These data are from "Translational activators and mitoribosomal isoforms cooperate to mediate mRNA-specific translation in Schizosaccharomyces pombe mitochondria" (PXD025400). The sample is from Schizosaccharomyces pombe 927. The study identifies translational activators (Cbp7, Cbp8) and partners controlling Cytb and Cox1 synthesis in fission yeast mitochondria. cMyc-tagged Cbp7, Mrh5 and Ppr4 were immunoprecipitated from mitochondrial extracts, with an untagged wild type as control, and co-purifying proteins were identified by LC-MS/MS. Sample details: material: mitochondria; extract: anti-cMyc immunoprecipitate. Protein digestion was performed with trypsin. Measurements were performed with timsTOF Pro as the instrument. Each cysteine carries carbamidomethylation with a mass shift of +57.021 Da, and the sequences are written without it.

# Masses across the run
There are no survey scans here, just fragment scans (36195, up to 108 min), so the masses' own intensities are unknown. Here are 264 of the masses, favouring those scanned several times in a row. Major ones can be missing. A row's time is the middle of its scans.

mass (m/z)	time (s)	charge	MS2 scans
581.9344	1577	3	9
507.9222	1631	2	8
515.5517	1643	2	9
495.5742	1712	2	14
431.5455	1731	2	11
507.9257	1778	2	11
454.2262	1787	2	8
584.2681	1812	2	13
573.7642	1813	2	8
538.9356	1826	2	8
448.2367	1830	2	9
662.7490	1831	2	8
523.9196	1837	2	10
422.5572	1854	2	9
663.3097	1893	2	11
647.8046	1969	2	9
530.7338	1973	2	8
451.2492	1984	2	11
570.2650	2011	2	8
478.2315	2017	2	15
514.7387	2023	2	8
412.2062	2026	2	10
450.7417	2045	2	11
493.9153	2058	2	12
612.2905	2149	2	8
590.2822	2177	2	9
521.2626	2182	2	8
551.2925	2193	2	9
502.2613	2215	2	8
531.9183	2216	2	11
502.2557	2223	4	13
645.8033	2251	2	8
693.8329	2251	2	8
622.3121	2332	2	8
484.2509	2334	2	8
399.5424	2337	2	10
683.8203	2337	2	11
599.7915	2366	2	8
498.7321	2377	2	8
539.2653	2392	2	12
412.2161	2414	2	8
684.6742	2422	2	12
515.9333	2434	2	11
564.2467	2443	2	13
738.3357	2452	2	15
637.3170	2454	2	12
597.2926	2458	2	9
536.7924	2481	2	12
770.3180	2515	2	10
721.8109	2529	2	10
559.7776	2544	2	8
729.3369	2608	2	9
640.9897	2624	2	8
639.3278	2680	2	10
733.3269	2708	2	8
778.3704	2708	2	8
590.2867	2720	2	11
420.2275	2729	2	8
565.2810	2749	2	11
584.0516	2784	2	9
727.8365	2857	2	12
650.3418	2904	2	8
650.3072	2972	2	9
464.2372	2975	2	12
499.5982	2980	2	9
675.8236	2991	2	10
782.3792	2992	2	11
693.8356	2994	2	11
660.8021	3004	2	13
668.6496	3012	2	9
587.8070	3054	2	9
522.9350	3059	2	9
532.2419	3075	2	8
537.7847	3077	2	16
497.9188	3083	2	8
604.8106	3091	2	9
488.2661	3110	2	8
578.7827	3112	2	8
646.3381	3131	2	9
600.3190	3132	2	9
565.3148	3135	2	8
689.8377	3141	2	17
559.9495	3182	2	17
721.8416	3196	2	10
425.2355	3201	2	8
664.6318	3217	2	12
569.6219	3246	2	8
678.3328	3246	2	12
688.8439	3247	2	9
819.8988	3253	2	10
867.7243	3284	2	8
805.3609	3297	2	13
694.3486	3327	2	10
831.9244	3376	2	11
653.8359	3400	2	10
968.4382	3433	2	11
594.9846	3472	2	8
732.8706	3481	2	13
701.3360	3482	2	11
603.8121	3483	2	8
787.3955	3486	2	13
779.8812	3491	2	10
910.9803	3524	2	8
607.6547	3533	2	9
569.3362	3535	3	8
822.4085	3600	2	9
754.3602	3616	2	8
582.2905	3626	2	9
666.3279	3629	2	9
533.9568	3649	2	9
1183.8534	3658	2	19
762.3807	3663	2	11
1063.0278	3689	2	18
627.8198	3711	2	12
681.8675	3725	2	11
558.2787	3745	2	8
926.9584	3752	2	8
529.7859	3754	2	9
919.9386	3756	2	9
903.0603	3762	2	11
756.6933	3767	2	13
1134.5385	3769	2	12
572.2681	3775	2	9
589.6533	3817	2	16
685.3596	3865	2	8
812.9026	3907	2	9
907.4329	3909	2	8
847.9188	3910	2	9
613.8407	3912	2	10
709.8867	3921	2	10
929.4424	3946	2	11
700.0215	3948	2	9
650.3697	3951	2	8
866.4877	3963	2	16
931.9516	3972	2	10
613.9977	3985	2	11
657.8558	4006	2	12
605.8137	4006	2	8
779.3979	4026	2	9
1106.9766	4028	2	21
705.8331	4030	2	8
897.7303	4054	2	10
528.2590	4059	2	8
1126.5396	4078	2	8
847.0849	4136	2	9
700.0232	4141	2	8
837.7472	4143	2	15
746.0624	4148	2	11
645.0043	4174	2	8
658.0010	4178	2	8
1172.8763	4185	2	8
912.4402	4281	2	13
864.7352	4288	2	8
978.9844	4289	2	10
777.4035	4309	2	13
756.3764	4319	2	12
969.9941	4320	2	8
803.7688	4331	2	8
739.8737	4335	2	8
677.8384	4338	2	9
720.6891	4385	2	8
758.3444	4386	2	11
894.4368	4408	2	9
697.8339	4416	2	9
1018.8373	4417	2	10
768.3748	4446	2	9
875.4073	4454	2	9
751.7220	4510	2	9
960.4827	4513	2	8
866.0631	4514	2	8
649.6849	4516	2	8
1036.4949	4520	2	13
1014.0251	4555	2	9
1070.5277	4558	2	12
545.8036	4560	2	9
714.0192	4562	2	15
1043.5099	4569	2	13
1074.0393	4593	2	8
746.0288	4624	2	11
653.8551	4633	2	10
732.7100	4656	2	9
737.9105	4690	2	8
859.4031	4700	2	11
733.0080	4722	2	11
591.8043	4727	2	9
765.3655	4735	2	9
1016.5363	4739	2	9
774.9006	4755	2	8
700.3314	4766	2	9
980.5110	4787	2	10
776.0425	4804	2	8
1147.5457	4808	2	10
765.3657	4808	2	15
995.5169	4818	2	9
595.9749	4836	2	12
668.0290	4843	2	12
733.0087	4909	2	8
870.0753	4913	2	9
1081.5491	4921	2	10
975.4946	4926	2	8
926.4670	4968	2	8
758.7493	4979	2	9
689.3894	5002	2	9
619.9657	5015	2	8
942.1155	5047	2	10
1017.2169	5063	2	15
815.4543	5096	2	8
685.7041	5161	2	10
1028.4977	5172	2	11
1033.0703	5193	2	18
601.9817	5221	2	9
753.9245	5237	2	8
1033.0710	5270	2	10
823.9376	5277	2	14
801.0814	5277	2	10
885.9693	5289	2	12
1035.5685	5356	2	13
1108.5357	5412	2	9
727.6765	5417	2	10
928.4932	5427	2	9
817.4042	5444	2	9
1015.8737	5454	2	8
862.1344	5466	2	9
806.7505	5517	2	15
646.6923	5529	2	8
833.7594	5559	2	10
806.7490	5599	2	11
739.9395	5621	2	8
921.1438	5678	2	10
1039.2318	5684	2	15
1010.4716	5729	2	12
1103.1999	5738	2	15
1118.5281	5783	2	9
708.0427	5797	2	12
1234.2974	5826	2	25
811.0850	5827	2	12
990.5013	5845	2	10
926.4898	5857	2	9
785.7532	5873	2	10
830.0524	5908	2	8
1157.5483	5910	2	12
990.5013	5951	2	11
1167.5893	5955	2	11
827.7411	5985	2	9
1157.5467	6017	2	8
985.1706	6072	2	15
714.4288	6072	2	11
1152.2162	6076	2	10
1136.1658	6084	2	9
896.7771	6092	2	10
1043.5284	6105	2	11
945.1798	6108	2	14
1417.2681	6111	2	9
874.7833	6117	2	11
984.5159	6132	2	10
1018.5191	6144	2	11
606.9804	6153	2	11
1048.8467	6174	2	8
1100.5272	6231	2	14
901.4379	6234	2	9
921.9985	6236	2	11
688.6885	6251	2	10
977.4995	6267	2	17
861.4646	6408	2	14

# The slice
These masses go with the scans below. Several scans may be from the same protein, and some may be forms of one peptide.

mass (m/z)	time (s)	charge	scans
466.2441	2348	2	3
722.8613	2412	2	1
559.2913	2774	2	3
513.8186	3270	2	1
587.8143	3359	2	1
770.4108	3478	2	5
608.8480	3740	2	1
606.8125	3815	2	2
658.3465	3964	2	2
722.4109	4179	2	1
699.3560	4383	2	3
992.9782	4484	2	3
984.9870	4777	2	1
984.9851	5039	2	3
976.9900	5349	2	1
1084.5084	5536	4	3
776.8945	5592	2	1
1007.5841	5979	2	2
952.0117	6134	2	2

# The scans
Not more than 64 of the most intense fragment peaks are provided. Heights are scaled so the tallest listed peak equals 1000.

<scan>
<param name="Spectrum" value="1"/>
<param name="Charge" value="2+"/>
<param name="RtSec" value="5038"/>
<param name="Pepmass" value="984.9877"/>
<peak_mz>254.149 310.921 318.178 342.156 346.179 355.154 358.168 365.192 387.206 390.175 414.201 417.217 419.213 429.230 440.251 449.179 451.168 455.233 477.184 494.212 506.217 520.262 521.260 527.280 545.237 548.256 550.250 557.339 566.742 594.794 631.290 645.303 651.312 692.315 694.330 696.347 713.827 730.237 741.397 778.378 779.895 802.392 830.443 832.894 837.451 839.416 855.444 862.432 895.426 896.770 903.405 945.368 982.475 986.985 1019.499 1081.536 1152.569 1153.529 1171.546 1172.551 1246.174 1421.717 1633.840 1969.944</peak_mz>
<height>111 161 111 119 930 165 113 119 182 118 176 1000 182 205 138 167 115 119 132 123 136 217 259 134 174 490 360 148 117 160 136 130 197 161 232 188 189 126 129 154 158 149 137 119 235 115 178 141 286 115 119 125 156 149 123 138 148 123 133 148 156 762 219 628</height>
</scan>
Assigned peaks: 895.43 -> y8, 982.48 -> y9, 1081.54 -> y10, 1152.57 -> y11, 1421.72 -> y14, 346.18 -> b3, 417.22 -> b4, 548.26 -> b5, 645.30 -> b6, 550.25 -> y5-NH3, 692.32 -> y7-NH3, 520.26 -> a5, 440.25 -> PATAV internal, 527.28 -> PATAVS internal
Assignment: M[+15.9949]VVAMPATAVSWAAYEAGK - strong
Source protein: Uncharacterized mitochondrial carrier C8C9.12c (SPAC8C9.12c, O14281)

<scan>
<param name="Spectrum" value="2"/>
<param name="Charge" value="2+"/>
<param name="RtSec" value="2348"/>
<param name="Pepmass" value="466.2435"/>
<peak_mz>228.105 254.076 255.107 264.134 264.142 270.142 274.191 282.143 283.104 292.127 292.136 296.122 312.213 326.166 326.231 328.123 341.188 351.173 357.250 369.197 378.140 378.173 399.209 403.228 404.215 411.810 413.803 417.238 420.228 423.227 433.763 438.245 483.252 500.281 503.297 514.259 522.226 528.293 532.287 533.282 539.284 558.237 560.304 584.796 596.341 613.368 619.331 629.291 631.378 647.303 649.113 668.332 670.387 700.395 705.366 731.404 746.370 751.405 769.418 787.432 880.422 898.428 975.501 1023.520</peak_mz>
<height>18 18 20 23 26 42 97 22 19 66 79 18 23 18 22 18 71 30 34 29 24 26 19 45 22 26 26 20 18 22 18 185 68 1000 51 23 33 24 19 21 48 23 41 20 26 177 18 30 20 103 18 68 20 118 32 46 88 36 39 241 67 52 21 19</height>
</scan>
Assigned peaks: 274.19 -> y2, 403.23 -> y3, 500.28 -> y4, 613.37 -> y5, 700.40 -> y6, 787.43 -> y7, 483.25 -> y4-NH3, 596.34 -> y5-NH3, 769.42 -> y7-H2O
Assignment: GSSSIPEVR - very strong
Source protein: Uncharacterized mitochondrial carrier C8C9.12c (SPAC8C9.12c, O14281)

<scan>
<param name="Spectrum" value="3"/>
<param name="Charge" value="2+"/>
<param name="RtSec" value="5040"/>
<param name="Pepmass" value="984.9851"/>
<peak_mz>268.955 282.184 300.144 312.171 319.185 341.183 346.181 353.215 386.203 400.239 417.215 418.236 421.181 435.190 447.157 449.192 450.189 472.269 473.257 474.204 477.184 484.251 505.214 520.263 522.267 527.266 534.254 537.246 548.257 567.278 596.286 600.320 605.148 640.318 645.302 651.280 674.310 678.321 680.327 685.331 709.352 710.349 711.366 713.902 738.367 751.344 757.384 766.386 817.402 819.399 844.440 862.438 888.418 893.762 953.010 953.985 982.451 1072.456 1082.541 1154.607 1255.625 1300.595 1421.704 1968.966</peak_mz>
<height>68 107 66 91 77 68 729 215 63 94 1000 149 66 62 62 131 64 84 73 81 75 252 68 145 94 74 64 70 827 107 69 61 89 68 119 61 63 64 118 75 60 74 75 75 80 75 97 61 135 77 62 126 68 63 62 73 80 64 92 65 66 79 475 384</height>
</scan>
Same precursor as scan 1 and at about the same time. The peaks in common include that scan's b3, b4, b5, b6 and y14.
Assigned peaks: 567.28 -> y5, 709.35 -> y7, 982.45 -> y9, 1421.70 -> y14, 711.37 -> y14^2, 346.18 -> b3, 417.22 -> b4, 548.26 -> b5, 645.30 -> b6, 817.40 -> b8, 888.42 -> b9, 386.20 -> y4-H2O, 520.26 -> a5, 1968.97 -> prec, 341.18 -> PATA internal, 435.19 -> AAYE internal
Assignment: M[+15.9949]VVAMPATAVSWAAYEAGK - very strong
Source protein: Uncharacterized mitochondrial carrier C8C9.12c (SPAC8C9.12c, O14281)

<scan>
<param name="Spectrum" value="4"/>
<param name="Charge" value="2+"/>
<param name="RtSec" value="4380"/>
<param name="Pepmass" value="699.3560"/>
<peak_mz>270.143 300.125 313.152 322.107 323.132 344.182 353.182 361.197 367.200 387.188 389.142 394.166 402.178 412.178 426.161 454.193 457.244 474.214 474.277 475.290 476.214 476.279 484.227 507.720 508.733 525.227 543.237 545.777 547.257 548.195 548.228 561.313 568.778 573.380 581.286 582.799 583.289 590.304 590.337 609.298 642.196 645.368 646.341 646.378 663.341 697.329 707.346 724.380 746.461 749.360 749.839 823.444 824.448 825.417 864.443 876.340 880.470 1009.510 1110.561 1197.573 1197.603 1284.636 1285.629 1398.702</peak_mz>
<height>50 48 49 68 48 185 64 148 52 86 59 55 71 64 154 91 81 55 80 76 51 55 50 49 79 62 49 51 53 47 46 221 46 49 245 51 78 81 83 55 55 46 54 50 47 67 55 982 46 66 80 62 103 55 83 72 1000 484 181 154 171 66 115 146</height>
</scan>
Assigned peaks: 361.20 -> y2, 474.28 -> y3, 561.31 -> y4, 724.38 -> y5, 823.44 -> y6, 880.47 -> y7, 1009.51 -> y8, 1110.56 -> y9, 1197.60 -> y10, 1284.64 -> y11, 707.35 -> y5-NH3, 590.30 -> y10-H2O^2, 270.14 -> b3-H2O, 387.19 -> TEGV internal
Assignment: ISSTEGVYSLWR - very strong
Source protein: Uncharacterized mitochondrial carrier C8C9.12c (SPAC8C9.12c, O14281)

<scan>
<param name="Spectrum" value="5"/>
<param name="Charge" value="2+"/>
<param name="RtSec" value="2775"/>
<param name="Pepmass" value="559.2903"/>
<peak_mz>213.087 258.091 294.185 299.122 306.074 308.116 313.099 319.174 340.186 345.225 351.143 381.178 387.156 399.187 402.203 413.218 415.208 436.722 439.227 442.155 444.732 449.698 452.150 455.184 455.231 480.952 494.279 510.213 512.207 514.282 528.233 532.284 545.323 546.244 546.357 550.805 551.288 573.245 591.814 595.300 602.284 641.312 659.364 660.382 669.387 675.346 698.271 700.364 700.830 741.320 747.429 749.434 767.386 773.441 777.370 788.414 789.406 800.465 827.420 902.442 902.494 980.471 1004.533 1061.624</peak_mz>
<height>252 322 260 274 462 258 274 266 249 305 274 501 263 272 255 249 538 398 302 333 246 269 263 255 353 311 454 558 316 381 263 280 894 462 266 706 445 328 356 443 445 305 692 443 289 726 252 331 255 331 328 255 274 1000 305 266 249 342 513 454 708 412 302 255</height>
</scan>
Assigned peaks: 545.32 -> y5, 773.44 -> y7, 902.49 -> y8, 573.25 -> b5, 442.16 -> b4-H2O
Assignment: NTEDISTLPK - strong
Source protein: Negative regulator of ofd1 (nro1, Q9USJ7)

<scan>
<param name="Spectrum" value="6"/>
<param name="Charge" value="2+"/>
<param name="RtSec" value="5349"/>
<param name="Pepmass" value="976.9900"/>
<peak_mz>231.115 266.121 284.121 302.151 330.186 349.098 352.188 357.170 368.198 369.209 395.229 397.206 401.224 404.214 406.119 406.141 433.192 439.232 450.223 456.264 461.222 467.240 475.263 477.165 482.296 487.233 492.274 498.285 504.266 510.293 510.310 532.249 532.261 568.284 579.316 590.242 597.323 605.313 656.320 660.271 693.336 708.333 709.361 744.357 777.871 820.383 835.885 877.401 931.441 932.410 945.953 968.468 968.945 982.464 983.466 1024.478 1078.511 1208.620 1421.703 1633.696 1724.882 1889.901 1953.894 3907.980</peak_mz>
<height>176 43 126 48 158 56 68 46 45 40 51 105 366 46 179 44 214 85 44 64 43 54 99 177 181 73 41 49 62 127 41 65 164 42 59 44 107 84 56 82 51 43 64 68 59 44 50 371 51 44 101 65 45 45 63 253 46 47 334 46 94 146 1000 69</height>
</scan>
Compared with scan 3, the neutral mass is about 15.99 Da lighter. The peaks in common include that scan's y7, y9 and y14. Moved by the same mass: scan 3's b3 to 330.19, b4 to 401.22, b5 to 532.26.
Assigned peaks: 404.21 -> y4, 709.36 -> y7, 982.46 -> y9, 1421.70 -> y14, 231.12 -> b2, 330.19 -> b3, 401.22 -> b4, 532.26 -> b5, 568.28 -> y11-NH3^2, 504.27 -> a5, 968.47 -> prec-NH3^2, 302.15 -> VAM internal
Assignment: MVVAMPATAVSWAAYEAGK - strong
Source protein: Uncharacterized mitochondrial carrier C8C9.12c (SPAC8C9.12c, O14281)
Probably co-isolated: GPELLSM[+15.9949]WFGESESNVR [z=2] - 397.21 -> b4, 475.26 -> y4, 510.29 -> b5, 597.32 -> b6, 744.36 -> b7, 820.38 -> y7, 877.40 -> y8

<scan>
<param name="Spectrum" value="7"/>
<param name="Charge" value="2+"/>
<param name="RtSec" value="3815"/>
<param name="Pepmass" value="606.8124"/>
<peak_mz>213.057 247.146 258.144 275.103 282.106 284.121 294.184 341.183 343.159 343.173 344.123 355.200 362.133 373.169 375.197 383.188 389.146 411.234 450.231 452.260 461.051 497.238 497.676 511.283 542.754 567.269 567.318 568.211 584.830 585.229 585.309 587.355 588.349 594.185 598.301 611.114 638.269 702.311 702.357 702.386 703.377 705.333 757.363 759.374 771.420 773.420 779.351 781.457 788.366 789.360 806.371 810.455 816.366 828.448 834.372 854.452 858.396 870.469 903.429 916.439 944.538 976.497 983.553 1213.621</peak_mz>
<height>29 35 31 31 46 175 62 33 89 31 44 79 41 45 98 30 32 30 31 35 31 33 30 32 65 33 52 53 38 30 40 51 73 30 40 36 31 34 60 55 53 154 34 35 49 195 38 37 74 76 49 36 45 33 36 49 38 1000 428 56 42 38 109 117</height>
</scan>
Assigned peaks: 375.20 -> y3, 587.36 -> y5, 294.18 -> y5^2, 702.39 -> y6, 773.42 -> y7, 870.47 -> y8, 983.55 -> y9, 343.16 -> b3, 343.17 -> y6-NH3^2, 598.30 -> prec-NH3^2, 567.32 -> PADVLA internal
Assignment: NDLPADVLAER - very strong
Source protein: Glucan 1,3-beta-glucosidase (bgl2, O13990)

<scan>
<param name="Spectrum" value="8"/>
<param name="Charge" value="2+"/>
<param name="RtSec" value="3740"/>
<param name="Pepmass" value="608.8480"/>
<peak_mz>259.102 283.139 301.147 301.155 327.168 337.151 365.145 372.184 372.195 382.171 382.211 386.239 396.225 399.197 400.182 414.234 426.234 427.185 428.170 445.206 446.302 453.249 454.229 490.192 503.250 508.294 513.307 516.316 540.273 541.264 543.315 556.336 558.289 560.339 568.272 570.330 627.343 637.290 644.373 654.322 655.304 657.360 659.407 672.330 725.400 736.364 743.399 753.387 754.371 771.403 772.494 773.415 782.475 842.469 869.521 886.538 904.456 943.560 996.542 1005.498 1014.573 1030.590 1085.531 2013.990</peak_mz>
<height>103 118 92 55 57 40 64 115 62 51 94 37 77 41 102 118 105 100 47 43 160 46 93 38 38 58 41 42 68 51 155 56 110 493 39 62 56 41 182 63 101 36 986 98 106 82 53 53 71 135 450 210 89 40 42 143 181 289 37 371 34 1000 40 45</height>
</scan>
Assigned peaks: 446.30 -> y4, 560.34 -> y5, 659.41 -> y6, 772.49 -> y7, 886.54 -> y8, 943.56 -> y9, 1030.59 -> y10, 445.21 -> b5, 558.29 -> b6, 657.36 -> b7, 771.40 -> b8, 543.32 -> y5-NH3, 541.26 -> b6-NH3, 753.39 -> b8-H2O, 754.37 -> b8-NH3, 414.23 -> IVNS internal
Assignment: SVSGNIVNSVIK - very strong
Source protein: Uncharacterized mitochondrial carrier C8C9.12c (SPAC8C9.12c, O14281)
Probably co-isolated: LVTMEQELVR [z=2] - 516.32 -> y4, 644.37 -> y5, 773.42 -> y6, 904.46 -> y7

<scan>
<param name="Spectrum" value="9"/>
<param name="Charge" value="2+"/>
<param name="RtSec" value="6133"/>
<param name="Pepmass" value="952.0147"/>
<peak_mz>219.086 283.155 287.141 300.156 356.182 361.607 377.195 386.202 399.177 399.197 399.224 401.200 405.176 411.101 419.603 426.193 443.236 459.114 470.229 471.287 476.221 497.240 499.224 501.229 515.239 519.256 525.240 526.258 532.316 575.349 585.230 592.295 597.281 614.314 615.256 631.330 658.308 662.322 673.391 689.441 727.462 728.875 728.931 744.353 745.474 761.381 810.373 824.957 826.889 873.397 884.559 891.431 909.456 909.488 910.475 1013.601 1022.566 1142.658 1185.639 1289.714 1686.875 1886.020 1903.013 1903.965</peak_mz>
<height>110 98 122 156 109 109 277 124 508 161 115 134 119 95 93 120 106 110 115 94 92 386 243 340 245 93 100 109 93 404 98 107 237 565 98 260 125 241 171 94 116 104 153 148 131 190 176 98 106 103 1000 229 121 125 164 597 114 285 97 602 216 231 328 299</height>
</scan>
Assigned peaks: 575.35 -> y5, 884.56 -> y8, 1013.60 -> y9, 1142.66 -> y10, 1289.71 -> y11, 300.16 -> b3, 401.20 -> b4, 515.24 -> b5, 614.31 -> b6, 761.38 -> b7, 471.29 -> y4-NH3, 497.24 -> b5-H2O, 597.28 -> b6-NH3, 744.35 -> b7-NH3, 873.40 -> b8-NH3, 1903.01 -> prec, 386.20 -> ATNV internal
Assignment: LDATNVFEEPVLSIISR - very strong
Source protein: Probable dihydrofolate synthetase (fol3, Q9UTD0)

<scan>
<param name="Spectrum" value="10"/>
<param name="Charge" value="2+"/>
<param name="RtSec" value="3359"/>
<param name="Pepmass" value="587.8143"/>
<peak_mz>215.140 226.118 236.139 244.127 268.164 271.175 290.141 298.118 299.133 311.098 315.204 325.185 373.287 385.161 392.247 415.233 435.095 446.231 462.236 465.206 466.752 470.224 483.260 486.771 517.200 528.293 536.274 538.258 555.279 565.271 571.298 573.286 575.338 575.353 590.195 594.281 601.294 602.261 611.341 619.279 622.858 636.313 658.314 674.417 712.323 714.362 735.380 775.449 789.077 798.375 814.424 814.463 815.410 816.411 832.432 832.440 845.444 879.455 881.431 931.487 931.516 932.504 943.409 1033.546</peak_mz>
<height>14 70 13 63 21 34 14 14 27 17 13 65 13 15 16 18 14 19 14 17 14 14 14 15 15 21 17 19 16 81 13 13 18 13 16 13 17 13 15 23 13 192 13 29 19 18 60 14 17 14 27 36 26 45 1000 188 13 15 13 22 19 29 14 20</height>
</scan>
Assigned peaks: 290.14 -> y2, 565.27 -> y4, 636.31 -> y5, 735.38 -> y6, 832.43 -> y7, 931.49 -> y8, 244.13 -> b3, 619.28 -> y5-NH3, 814.42 -> y7-H2O, 815.41 -> y7-NH3, 226.12 -> b3-H2O, 325.19 -> b4-H2O, 268.16 -> PVA internal, 415.23 -> PVAF internal, 658.31 -> PVAFQD internal
Assignment: AATVPVAFQDR - very strong
Source protein: T-complex protein 1 subunit delta (cct4, P50999)

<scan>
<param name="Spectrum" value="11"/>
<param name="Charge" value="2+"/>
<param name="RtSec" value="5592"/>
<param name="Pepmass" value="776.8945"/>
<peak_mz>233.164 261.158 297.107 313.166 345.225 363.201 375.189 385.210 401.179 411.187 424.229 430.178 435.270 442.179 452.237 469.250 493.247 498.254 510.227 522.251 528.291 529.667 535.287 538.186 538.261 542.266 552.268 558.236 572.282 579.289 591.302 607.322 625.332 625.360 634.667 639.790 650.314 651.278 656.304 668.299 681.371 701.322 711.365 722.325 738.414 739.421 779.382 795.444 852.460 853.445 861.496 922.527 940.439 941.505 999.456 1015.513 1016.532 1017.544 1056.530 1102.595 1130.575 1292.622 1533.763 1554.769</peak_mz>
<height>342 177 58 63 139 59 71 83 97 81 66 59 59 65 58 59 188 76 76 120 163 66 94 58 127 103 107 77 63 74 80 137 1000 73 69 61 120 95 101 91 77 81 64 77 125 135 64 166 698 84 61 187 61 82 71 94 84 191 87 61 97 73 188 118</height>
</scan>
Assigned peaks: 528.29 -> y4, 625.33 -> y5, 738.41 -> y6, 795.44 -> y7, 852.46 -> y8, 1015.51 -> y9, 1292.62 -> y11, 261.16 -> b2, 424.23 -> b3, 538.26 -> b4, 701.32 -> b5, 607.32 -> y5-H2O, 233.16 -> a2
Assignment: FIYNYGGIPSFFK - very strong
Source protein: Uncharacterized mitochondrial carrier C8C9.12c (SPAC8C9.12c, O14281)

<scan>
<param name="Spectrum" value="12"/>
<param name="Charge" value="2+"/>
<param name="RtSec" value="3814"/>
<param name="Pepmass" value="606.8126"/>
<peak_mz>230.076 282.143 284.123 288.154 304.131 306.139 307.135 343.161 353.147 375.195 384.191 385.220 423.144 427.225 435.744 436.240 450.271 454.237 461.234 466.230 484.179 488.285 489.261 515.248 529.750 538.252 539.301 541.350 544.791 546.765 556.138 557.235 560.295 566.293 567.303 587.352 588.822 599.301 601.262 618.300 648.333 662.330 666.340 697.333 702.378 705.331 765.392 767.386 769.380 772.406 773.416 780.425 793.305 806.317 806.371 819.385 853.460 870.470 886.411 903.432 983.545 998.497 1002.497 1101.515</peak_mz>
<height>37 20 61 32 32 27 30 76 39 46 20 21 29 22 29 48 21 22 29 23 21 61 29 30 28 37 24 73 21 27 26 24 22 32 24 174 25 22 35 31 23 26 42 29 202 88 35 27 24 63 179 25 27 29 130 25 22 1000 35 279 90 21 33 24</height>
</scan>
Same precursor as scan 7 and at about the same time. The peaks in common include scan 7's b3, y3, y5, y6, y7, y8 and y9.
Assigned peaks: 375.20 -> y3, 488.29 -> y4, 587.35 -> y5, 702.38 -> y6, 773.42 -> y7, 870.47 -> y8, 435.74 -> y8^2, 983.55 -> y9, 230.08 -> b2, 343.16 -> b3, 427.23 -> y8-NH3^2, 284.12 -> PAD internal
Assignment: NDLPADVLAER - very strong
Source protein: Glucan 1,3-beta-glucosidase (bgl2, O13990)

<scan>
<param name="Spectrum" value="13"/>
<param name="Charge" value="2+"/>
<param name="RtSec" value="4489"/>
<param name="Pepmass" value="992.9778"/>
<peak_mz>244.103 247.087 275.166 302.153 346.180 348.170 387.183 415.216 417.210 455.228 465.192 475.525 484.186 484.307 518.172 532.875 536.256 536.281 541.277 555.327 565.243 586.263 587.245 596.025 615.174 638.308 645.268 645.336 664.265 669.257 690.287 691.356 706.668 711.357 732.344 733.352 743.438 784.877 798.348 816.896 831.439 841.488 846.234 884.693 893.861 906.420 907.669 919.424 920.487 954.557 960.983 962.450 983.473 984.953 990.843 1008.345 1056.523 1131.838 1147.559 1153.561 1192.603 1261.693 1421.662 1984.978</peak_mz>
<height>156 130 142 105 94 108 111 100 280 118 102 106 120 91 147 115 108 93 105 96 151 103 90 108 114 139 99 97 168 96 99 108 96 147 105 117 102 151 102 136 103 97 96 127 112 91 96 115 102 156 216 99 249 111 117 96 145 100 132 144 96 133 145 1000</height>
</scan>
Assigned peaks: 638.31 -> y6, 541.28 -> y10^2, 711.36 -> y14^2, 784.88 -> y15^2, 346.18 -> b3, 732.34 -> b7, 387.18 -> y4-NH3, 960.98 -> prec-CH4SO^2
Assignment: M[+15.9949]VVAM[+15.9949]PATAVSWAAYEAGK - strong
Source protein: Uncharacterized mitochondrial carrier C8C9.12c (SPAC8C9.12c, O14281)

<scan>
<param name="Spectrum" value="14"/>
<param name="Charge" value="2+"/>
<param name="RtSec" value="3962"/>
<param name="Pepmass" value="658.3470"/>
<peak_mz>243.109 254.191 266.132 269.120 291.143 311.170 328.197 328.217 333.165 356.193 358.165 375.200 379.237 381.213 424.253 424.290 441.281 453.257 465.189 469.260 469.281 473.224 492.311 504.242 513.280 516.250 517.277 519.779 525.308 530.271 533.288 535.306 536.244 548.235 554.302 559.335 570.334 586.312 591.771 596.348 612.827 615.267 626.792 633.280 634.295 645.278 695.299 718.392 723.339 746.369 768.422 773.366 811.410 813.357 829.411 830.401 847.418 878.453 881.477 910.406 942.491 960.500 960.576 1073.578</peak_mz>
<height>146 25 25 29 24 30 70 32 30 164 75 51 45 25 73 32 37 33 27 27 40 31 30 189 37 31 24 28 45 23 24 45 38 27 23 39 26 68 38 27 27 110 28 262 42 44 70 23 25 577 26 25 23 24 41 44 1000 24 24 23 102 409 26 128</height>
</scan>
Assigned peaks: 375.20 -> y3, 504.24 -> y4, 633.28 -> y5, 746.37 -> y6, 847.42 -> y7, 960.50 -> y8, 1073.58 -> y9, 243.11 -> b3, 356.19 -> b4, 469.28 -> b5, 829.41 -> y7-H2O, 942.49 -> y8-H2O, 328.20 -> a4, 441.28 -> a5, 473.22 -> TLEE internal
Assignment: GANLLTLEEAER - very strong
Source protein: T-complex protein 1 subunit delta (cct4, P50999)

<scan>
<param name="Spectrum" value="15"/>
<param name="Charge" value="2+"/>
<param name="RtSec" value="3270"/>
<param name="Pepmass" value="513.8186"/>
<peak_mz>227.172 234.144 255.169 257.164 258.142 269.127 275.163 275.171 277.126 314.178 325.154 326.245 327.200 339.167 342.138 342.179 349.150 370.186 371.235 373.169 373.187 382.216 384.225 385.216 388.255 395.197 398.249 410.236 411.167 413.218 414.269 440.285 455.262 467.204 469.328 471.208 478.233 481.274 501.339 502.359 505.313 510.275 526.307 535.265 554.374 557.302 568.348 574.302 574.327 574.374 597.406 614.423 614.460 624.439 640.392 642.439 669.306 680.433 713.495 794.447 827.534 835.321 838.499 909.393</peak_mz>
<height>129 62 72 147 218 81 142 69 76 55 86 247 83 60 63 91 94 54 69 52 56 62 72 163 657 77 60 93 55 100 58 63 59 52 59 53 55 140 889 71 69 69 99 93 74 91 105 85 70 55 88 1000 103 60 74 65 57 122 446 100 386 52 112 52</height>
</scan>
Assigned peaks: 275.17 -> y2, 388.26 -> y3, 501.34 -> y4, 614.42 -> y5, 713.50 -> y6, 827.53 -> y7, 414.27 -> y7^2, 413.22 -> b5, 258.14 -> y2-NH3, 326.25 -> VIL internal, 327.20 -> NVI internal, 342.18 -> GANV internal, 440.29 -> NVIL internal
Assignment: AGANVILIQK - very strong
Source protein: T-complex protein 1 subunit delta (cct4, P50999)

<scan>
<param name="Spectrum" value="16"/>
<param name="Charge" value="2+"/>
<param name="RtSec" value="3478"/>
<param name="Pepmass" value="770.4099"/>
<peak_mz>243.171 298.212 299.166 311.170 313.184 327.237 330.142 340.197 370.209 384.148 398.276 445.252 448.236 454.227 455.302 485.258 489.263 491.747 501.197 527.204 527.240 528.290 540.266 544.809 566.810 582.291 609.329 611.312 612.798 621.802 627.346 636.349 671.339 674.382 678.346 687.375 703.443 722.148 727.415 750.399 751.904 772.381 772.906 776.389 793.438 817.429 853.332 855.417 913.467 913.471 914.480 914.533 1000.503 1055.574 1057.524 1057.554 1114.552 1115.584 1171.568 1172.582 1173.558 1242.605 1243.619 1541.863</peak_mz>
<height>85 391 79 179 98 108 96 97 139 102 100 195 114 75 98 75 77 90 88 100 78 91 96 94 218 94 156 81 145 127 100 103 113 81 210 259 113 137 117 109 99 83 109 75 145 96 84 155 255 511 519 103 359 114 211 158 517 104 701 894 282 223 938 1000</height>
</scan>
Assigned peaks: 445.25 -> y4, 687.38 -> y6, 913.47 -> y8, 1000.50 -> y9, 1057.52 -> y10, 1114.55 -> y11, 1171.57 -> y12, 1242.61 -> y13, 621.80 -> y13^2, 678.35 -> y14^2, 298.21 -> b3, 627.35 -> b8, 448.24 -> y8-H2O^2, 491.75 -> y9-H2O^2, 612.80 -> y13-H2O^2, 609.33 -> b8-H2O, 540.27 -> PEIEA internal, 914.48 -> y8 iso1
Assignment: ALIAGGGSPEIEAAQR - very strong
Source protein: T-complex protein 1 subunit delta (cct4, P50999)

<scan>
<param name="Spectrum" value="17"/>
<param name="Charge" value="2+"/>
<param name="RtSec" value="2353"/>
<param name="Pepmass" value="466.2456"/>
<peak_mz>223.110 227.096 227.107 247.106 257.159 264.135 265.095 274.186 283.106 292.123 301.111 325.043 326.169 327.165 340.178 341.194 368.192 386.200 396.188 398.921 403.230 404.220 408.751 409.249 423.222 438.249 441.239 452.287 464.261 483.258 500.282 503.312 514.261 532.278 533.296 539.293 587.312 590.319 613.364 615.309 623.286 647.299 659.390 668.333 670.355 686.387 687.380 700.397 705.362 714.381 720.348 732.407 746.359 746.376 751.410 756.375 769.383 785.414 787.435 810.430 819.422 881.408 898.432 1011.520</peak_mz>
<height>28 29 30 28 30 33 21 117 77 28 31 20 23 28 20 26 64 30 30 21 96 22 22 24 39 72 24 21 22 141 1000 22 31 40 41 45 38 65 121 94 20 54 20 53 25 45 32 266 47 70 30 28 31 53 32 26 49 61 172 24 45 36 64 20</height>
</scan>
Same precursor as scan 2 and at about the same time. Shared peaks include scan 2's y2, y3, y4, y5, y6 and y7.
Assigned peaks: 274.19 -> y2, 403.23 -> y3, 500.28 -> y4, 613.36 -> y5, 700.40 -> y6, 787.44 -> y7, 257.16 -> y2-NH3, 386.20 -> y3-NH3, 483.26 -> y4-NH3, 301.11 -> b4-H2O, 326.17 -> PEV internal
Assignment: GSSSIPEVR - very strong
Source protein: Uncharacterized mitochondrial carrier C8C9.12c (SPAC8C9.12c, O14281)

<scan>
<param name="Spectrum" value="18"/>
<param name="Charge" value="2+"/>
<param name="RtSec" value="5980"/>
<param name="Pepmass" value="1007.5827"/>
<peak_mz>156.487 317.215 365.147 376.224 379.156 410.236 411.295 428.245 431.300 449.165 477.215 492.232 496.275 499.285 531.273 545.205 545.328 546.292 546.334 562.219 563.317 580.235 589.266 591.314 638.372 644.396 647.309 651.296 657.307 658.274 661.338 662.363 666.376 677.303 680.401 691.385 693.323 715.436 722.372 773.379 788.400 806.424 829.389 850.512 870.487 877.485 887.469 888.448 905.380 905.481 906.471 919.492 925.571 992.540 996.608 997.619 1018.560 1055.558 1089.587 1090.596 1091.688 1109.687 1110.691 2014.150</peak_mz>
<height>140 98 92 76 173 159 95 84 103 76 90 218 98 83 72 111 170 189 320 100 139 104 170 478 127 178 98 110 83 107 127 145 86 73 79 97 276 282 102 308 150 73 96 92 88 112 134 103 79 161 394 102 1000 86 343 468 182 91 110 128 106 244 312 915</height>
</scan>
Assigned peaks: 545.33 -> y5, 644.40 -> y6, 715.44 -> y7, 925.57 -> y9, 996.61 -> y10, 1109.69 -> y11, 428.25 -> b4, 591.31 -> b5, 905.48 -> b8, 1018.56 -> b9, 1089.59 -> b10, 1091.69 -> y11-H2O, 546.33 -> y11-H2O^2, 410.24 -> b4-H2O, 887.47 -> b8-H2O, 888.45 -> b8-NH3, 563.32 -> a5, 2014.15 -> prec, 365.15 -> YSN internal, 496.28 -> PIAVD internal, 1090.60 -> b10 iso1, 1110.69 -> y11 iso1
Assignment: IVSQYSNLLAPIAVDAVLK - strong
Source protein: T-complex protein 1 subunit delta (cct4, P50999)

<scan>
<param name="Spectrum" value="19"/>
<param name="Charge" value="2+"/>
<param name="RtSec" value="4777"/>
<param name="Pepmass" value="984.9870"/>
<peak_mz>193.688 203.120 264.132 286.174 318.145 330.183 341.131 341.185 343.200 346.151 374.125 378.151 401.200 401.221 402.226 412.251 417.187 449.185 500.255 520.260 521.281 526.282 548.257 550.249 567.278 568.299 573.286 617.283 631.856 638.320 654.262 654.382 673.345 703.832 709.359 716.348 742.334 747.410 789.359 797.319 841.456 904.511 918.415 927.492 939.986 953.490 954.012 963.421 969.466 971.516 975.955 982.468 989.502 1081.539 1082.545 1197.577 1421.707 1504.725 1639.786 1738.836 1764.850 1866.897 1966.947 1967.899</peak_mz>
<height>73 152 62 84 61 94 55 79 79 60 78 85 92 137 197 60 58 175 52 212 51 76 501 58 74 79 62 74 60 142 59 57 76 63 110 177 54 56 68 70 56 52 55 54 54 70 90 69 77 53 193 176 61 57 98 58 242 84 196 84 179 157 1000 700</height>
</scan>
Same precursor as scan 1, but 4 min earlier. A modification may sit on another residue here, which would move the fragments between the two sites. Recurring here: scan 1's b5, y9, y10 and y14.
Assigned peaks: 567.28 -> y5, 638.32 -> y6, 709.36 -> y7, 982.47 -> y9, 1081.54 -> y10, 1421.71 -> y14, 1639.79 -> y16, 1738.84 -> y17, 330.18 -> b3, 401.22 -> b4, 548.26 -> b5, 716.35 -> b7, 550.25 -> y5-NH3, 203.12 -> a2, 520.26 -> a5, 341.19 -> PATA internal, 343.20 -> ATAV internal
Assignment: MVVAM[+15.9949]PATAVSWAAYEAGK - very strong
Source protein: Uncharacterized mitochondrial carrier C8C9.12c (SPAC8C9.12c, O14281)

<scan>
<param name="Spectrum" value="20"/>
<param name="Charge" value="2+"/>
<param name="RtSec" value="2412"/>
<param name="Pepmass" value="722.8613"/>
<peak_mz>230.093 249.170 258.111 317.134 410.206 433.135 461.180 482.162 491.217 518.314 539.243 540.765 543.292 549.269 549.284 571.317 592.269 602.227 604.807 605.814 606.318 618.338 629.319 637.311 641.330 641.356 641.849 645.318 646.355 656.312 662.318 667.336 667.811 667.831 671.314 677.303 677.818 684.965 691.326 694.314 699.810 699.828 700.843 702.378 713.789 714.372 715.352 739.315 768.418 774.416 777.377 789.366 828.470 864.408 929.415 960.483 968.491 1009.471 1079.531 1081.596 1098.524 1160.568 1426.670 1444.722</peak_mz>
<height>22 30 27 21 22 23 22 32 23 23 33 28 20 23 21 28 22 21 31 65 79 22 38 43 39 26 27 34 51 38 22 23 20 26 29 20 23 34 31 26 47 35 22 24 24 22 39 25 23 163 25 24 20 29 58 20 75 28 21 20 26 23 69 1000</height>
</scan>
Assigned peaks: no ion series assigned
Assignment: none found

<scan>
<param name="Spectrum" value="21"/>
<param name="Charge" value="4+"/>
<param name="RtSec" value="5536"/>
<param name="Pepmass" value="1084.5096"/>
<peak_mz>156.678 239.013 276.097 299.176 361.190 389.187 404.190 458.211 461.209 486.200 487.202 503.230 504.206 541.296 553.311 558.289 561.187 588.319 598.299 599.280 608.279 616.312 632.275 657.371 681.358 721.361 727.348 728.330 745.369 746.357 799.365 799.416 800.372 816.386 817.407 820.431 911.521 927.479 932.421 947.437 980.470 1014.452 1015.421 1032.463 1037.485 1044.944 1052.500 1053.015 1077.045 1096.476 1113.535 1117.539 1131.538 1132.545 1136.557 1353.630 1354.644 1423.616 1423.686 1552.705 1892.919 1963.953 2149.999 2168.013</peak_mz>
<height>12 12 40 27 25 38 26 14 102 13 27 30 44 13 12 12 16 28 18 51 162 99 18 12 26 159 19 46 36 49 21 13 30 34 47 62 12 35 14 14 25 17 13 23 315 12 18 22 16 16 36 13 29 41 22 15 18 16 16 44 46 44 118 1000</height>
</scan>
Assigned peaks: no ion series assigned
Assignment: no reliable match
Several fragments fit a peptide of similar m/z: GM[+15.9949]ALNLEADTVGCVLFGNDR [z=2] - 389.19 -> b4, 404.19 -> y3, 461.21 -> y4, 503.23 -> b5, 608.28 -> y5, 616.31 -> b6, 721.36 -> y6, 816.39 -> b8, 820.43 -> y7, 1032.46 -> b10, 1037.49 -> y9, 1131.54 -> b11, 1136.56 -> y10, 1552.71 -> y14, 1892.92 -> y17, 1963.95 -> y18

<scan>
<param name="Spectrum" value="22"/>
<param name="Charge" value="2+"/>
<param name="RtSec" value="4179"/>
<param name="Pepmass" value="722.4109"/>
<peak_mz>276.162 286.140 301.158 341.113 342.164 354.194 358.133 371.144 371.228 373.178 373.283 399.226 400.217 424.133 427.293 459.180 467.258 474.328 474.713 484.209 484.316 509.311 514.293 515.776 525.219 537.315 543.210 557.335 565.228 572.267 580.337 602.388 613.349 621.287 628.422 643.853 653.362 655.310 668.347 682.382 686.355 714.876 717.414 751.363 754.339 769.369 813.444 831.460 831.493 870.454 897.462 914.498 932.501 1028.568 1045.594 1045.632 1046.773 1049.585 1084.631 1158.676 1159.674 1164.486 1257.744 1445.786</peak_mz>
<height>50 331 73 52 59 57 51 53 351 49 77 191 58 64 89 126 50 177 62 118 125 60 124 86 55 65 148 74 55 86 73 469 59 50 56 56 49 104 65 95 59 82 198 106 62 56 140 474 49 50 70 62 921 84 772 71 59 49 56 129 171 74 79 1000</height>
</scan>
Assigned peaks: 373.28 -> y3, 474.33 -> y4, 602.39 -> y6, 717.41 -> y7, 831.46 -> y8, 932.50 -> y9, 1045.59 -> y10, 1158.68 -> y11, 1257.74 -> y12, 286.14 -> b3, 399.23 -> b4, 613.35 -> b6, 813.44 -> y8-H2O, 914.50 -> y9-H2O, 1028.57 -> y10-NH3, 514.29 -> y10-H2O^2, 371.23 -> a4, 427.29 -> VILT internal, 1159.67 -> y11 iso1
Assignment: GEVILTNDGATILK - very strong
Source protein: T-complex protein 1 subunit delta (cct4, P50999)

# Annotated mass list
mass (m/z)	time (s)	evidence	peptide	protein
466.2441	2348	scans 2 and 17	GSSSIPEVR	SPAC8C9.12c
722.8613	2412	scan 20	unknown	-
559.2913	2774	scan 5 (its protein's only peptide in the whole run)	NTEDISTLPK	nro1 (rests on one peptide)
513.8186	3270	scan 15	AGANVILIQK	cct4
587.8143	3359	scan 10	AATVPVAFQDR	cct4
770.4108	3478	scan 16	ALIAGGGSPEIEAAQR	cct4
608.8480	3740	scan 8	SVSGNIVNSVIK	SPAC8C9.12c
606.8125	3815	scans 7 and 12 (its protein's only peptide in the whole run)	NDLPADVLAER	bgl2 (rests on one peptide)
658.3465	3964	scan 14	GANLLTLEEAER	cct4
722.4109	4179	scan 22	GEVILTNDGATILK	cct4
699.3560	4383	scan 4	ISSTEGVYSLWR	SPAC8C9.12c
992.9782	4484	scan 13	M[+15.9949]VVAM[+15.9949]PATAVSWAAYEAGK	SPAC8C9.12c
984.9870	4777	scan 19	MVVAM[+15.9949]PATAVSWAAYEAGK	SPAC8C9.12c
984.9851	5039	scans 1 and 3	M[+15.9949]VVAMPATAVSWAAYEAGK	SPAC8C9.12c
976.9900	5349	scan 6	MVVAMPATAVSWAAYEAGK	SPAC8C9.12c
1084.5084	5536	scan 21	unknown	-
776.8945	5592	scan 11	FIYNYGGIPSFFK	SPAC8C9.12c
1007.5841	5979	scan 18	IVSQYSNLLAPIAVDAVLK	cct4
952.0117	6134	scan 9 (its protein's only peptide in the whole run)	LDATNVFEEPVLSIISR	fol3 (rests on one peptide)

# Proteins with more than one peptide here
- Scans 1, 2, 3, 4, 6, 8, 11, 13, 17 and 19: 5 peptides of Uncharacterized mitochondrial carrier C8C9.12c (SPAC8C9.12c, O14281). These scans cover residues 56-79, 236-244, 255-267 and 273-291 of its 303 residues.
- Scans 10, 14, 15, 16, 18 and 22: 6 peptides of T-complex protein 1 subunit delta (cct4, P50999). These scans cover residues 4-14, 53-66, 162-180, 282-291, 380-391 and 408-423 of its 527 residues.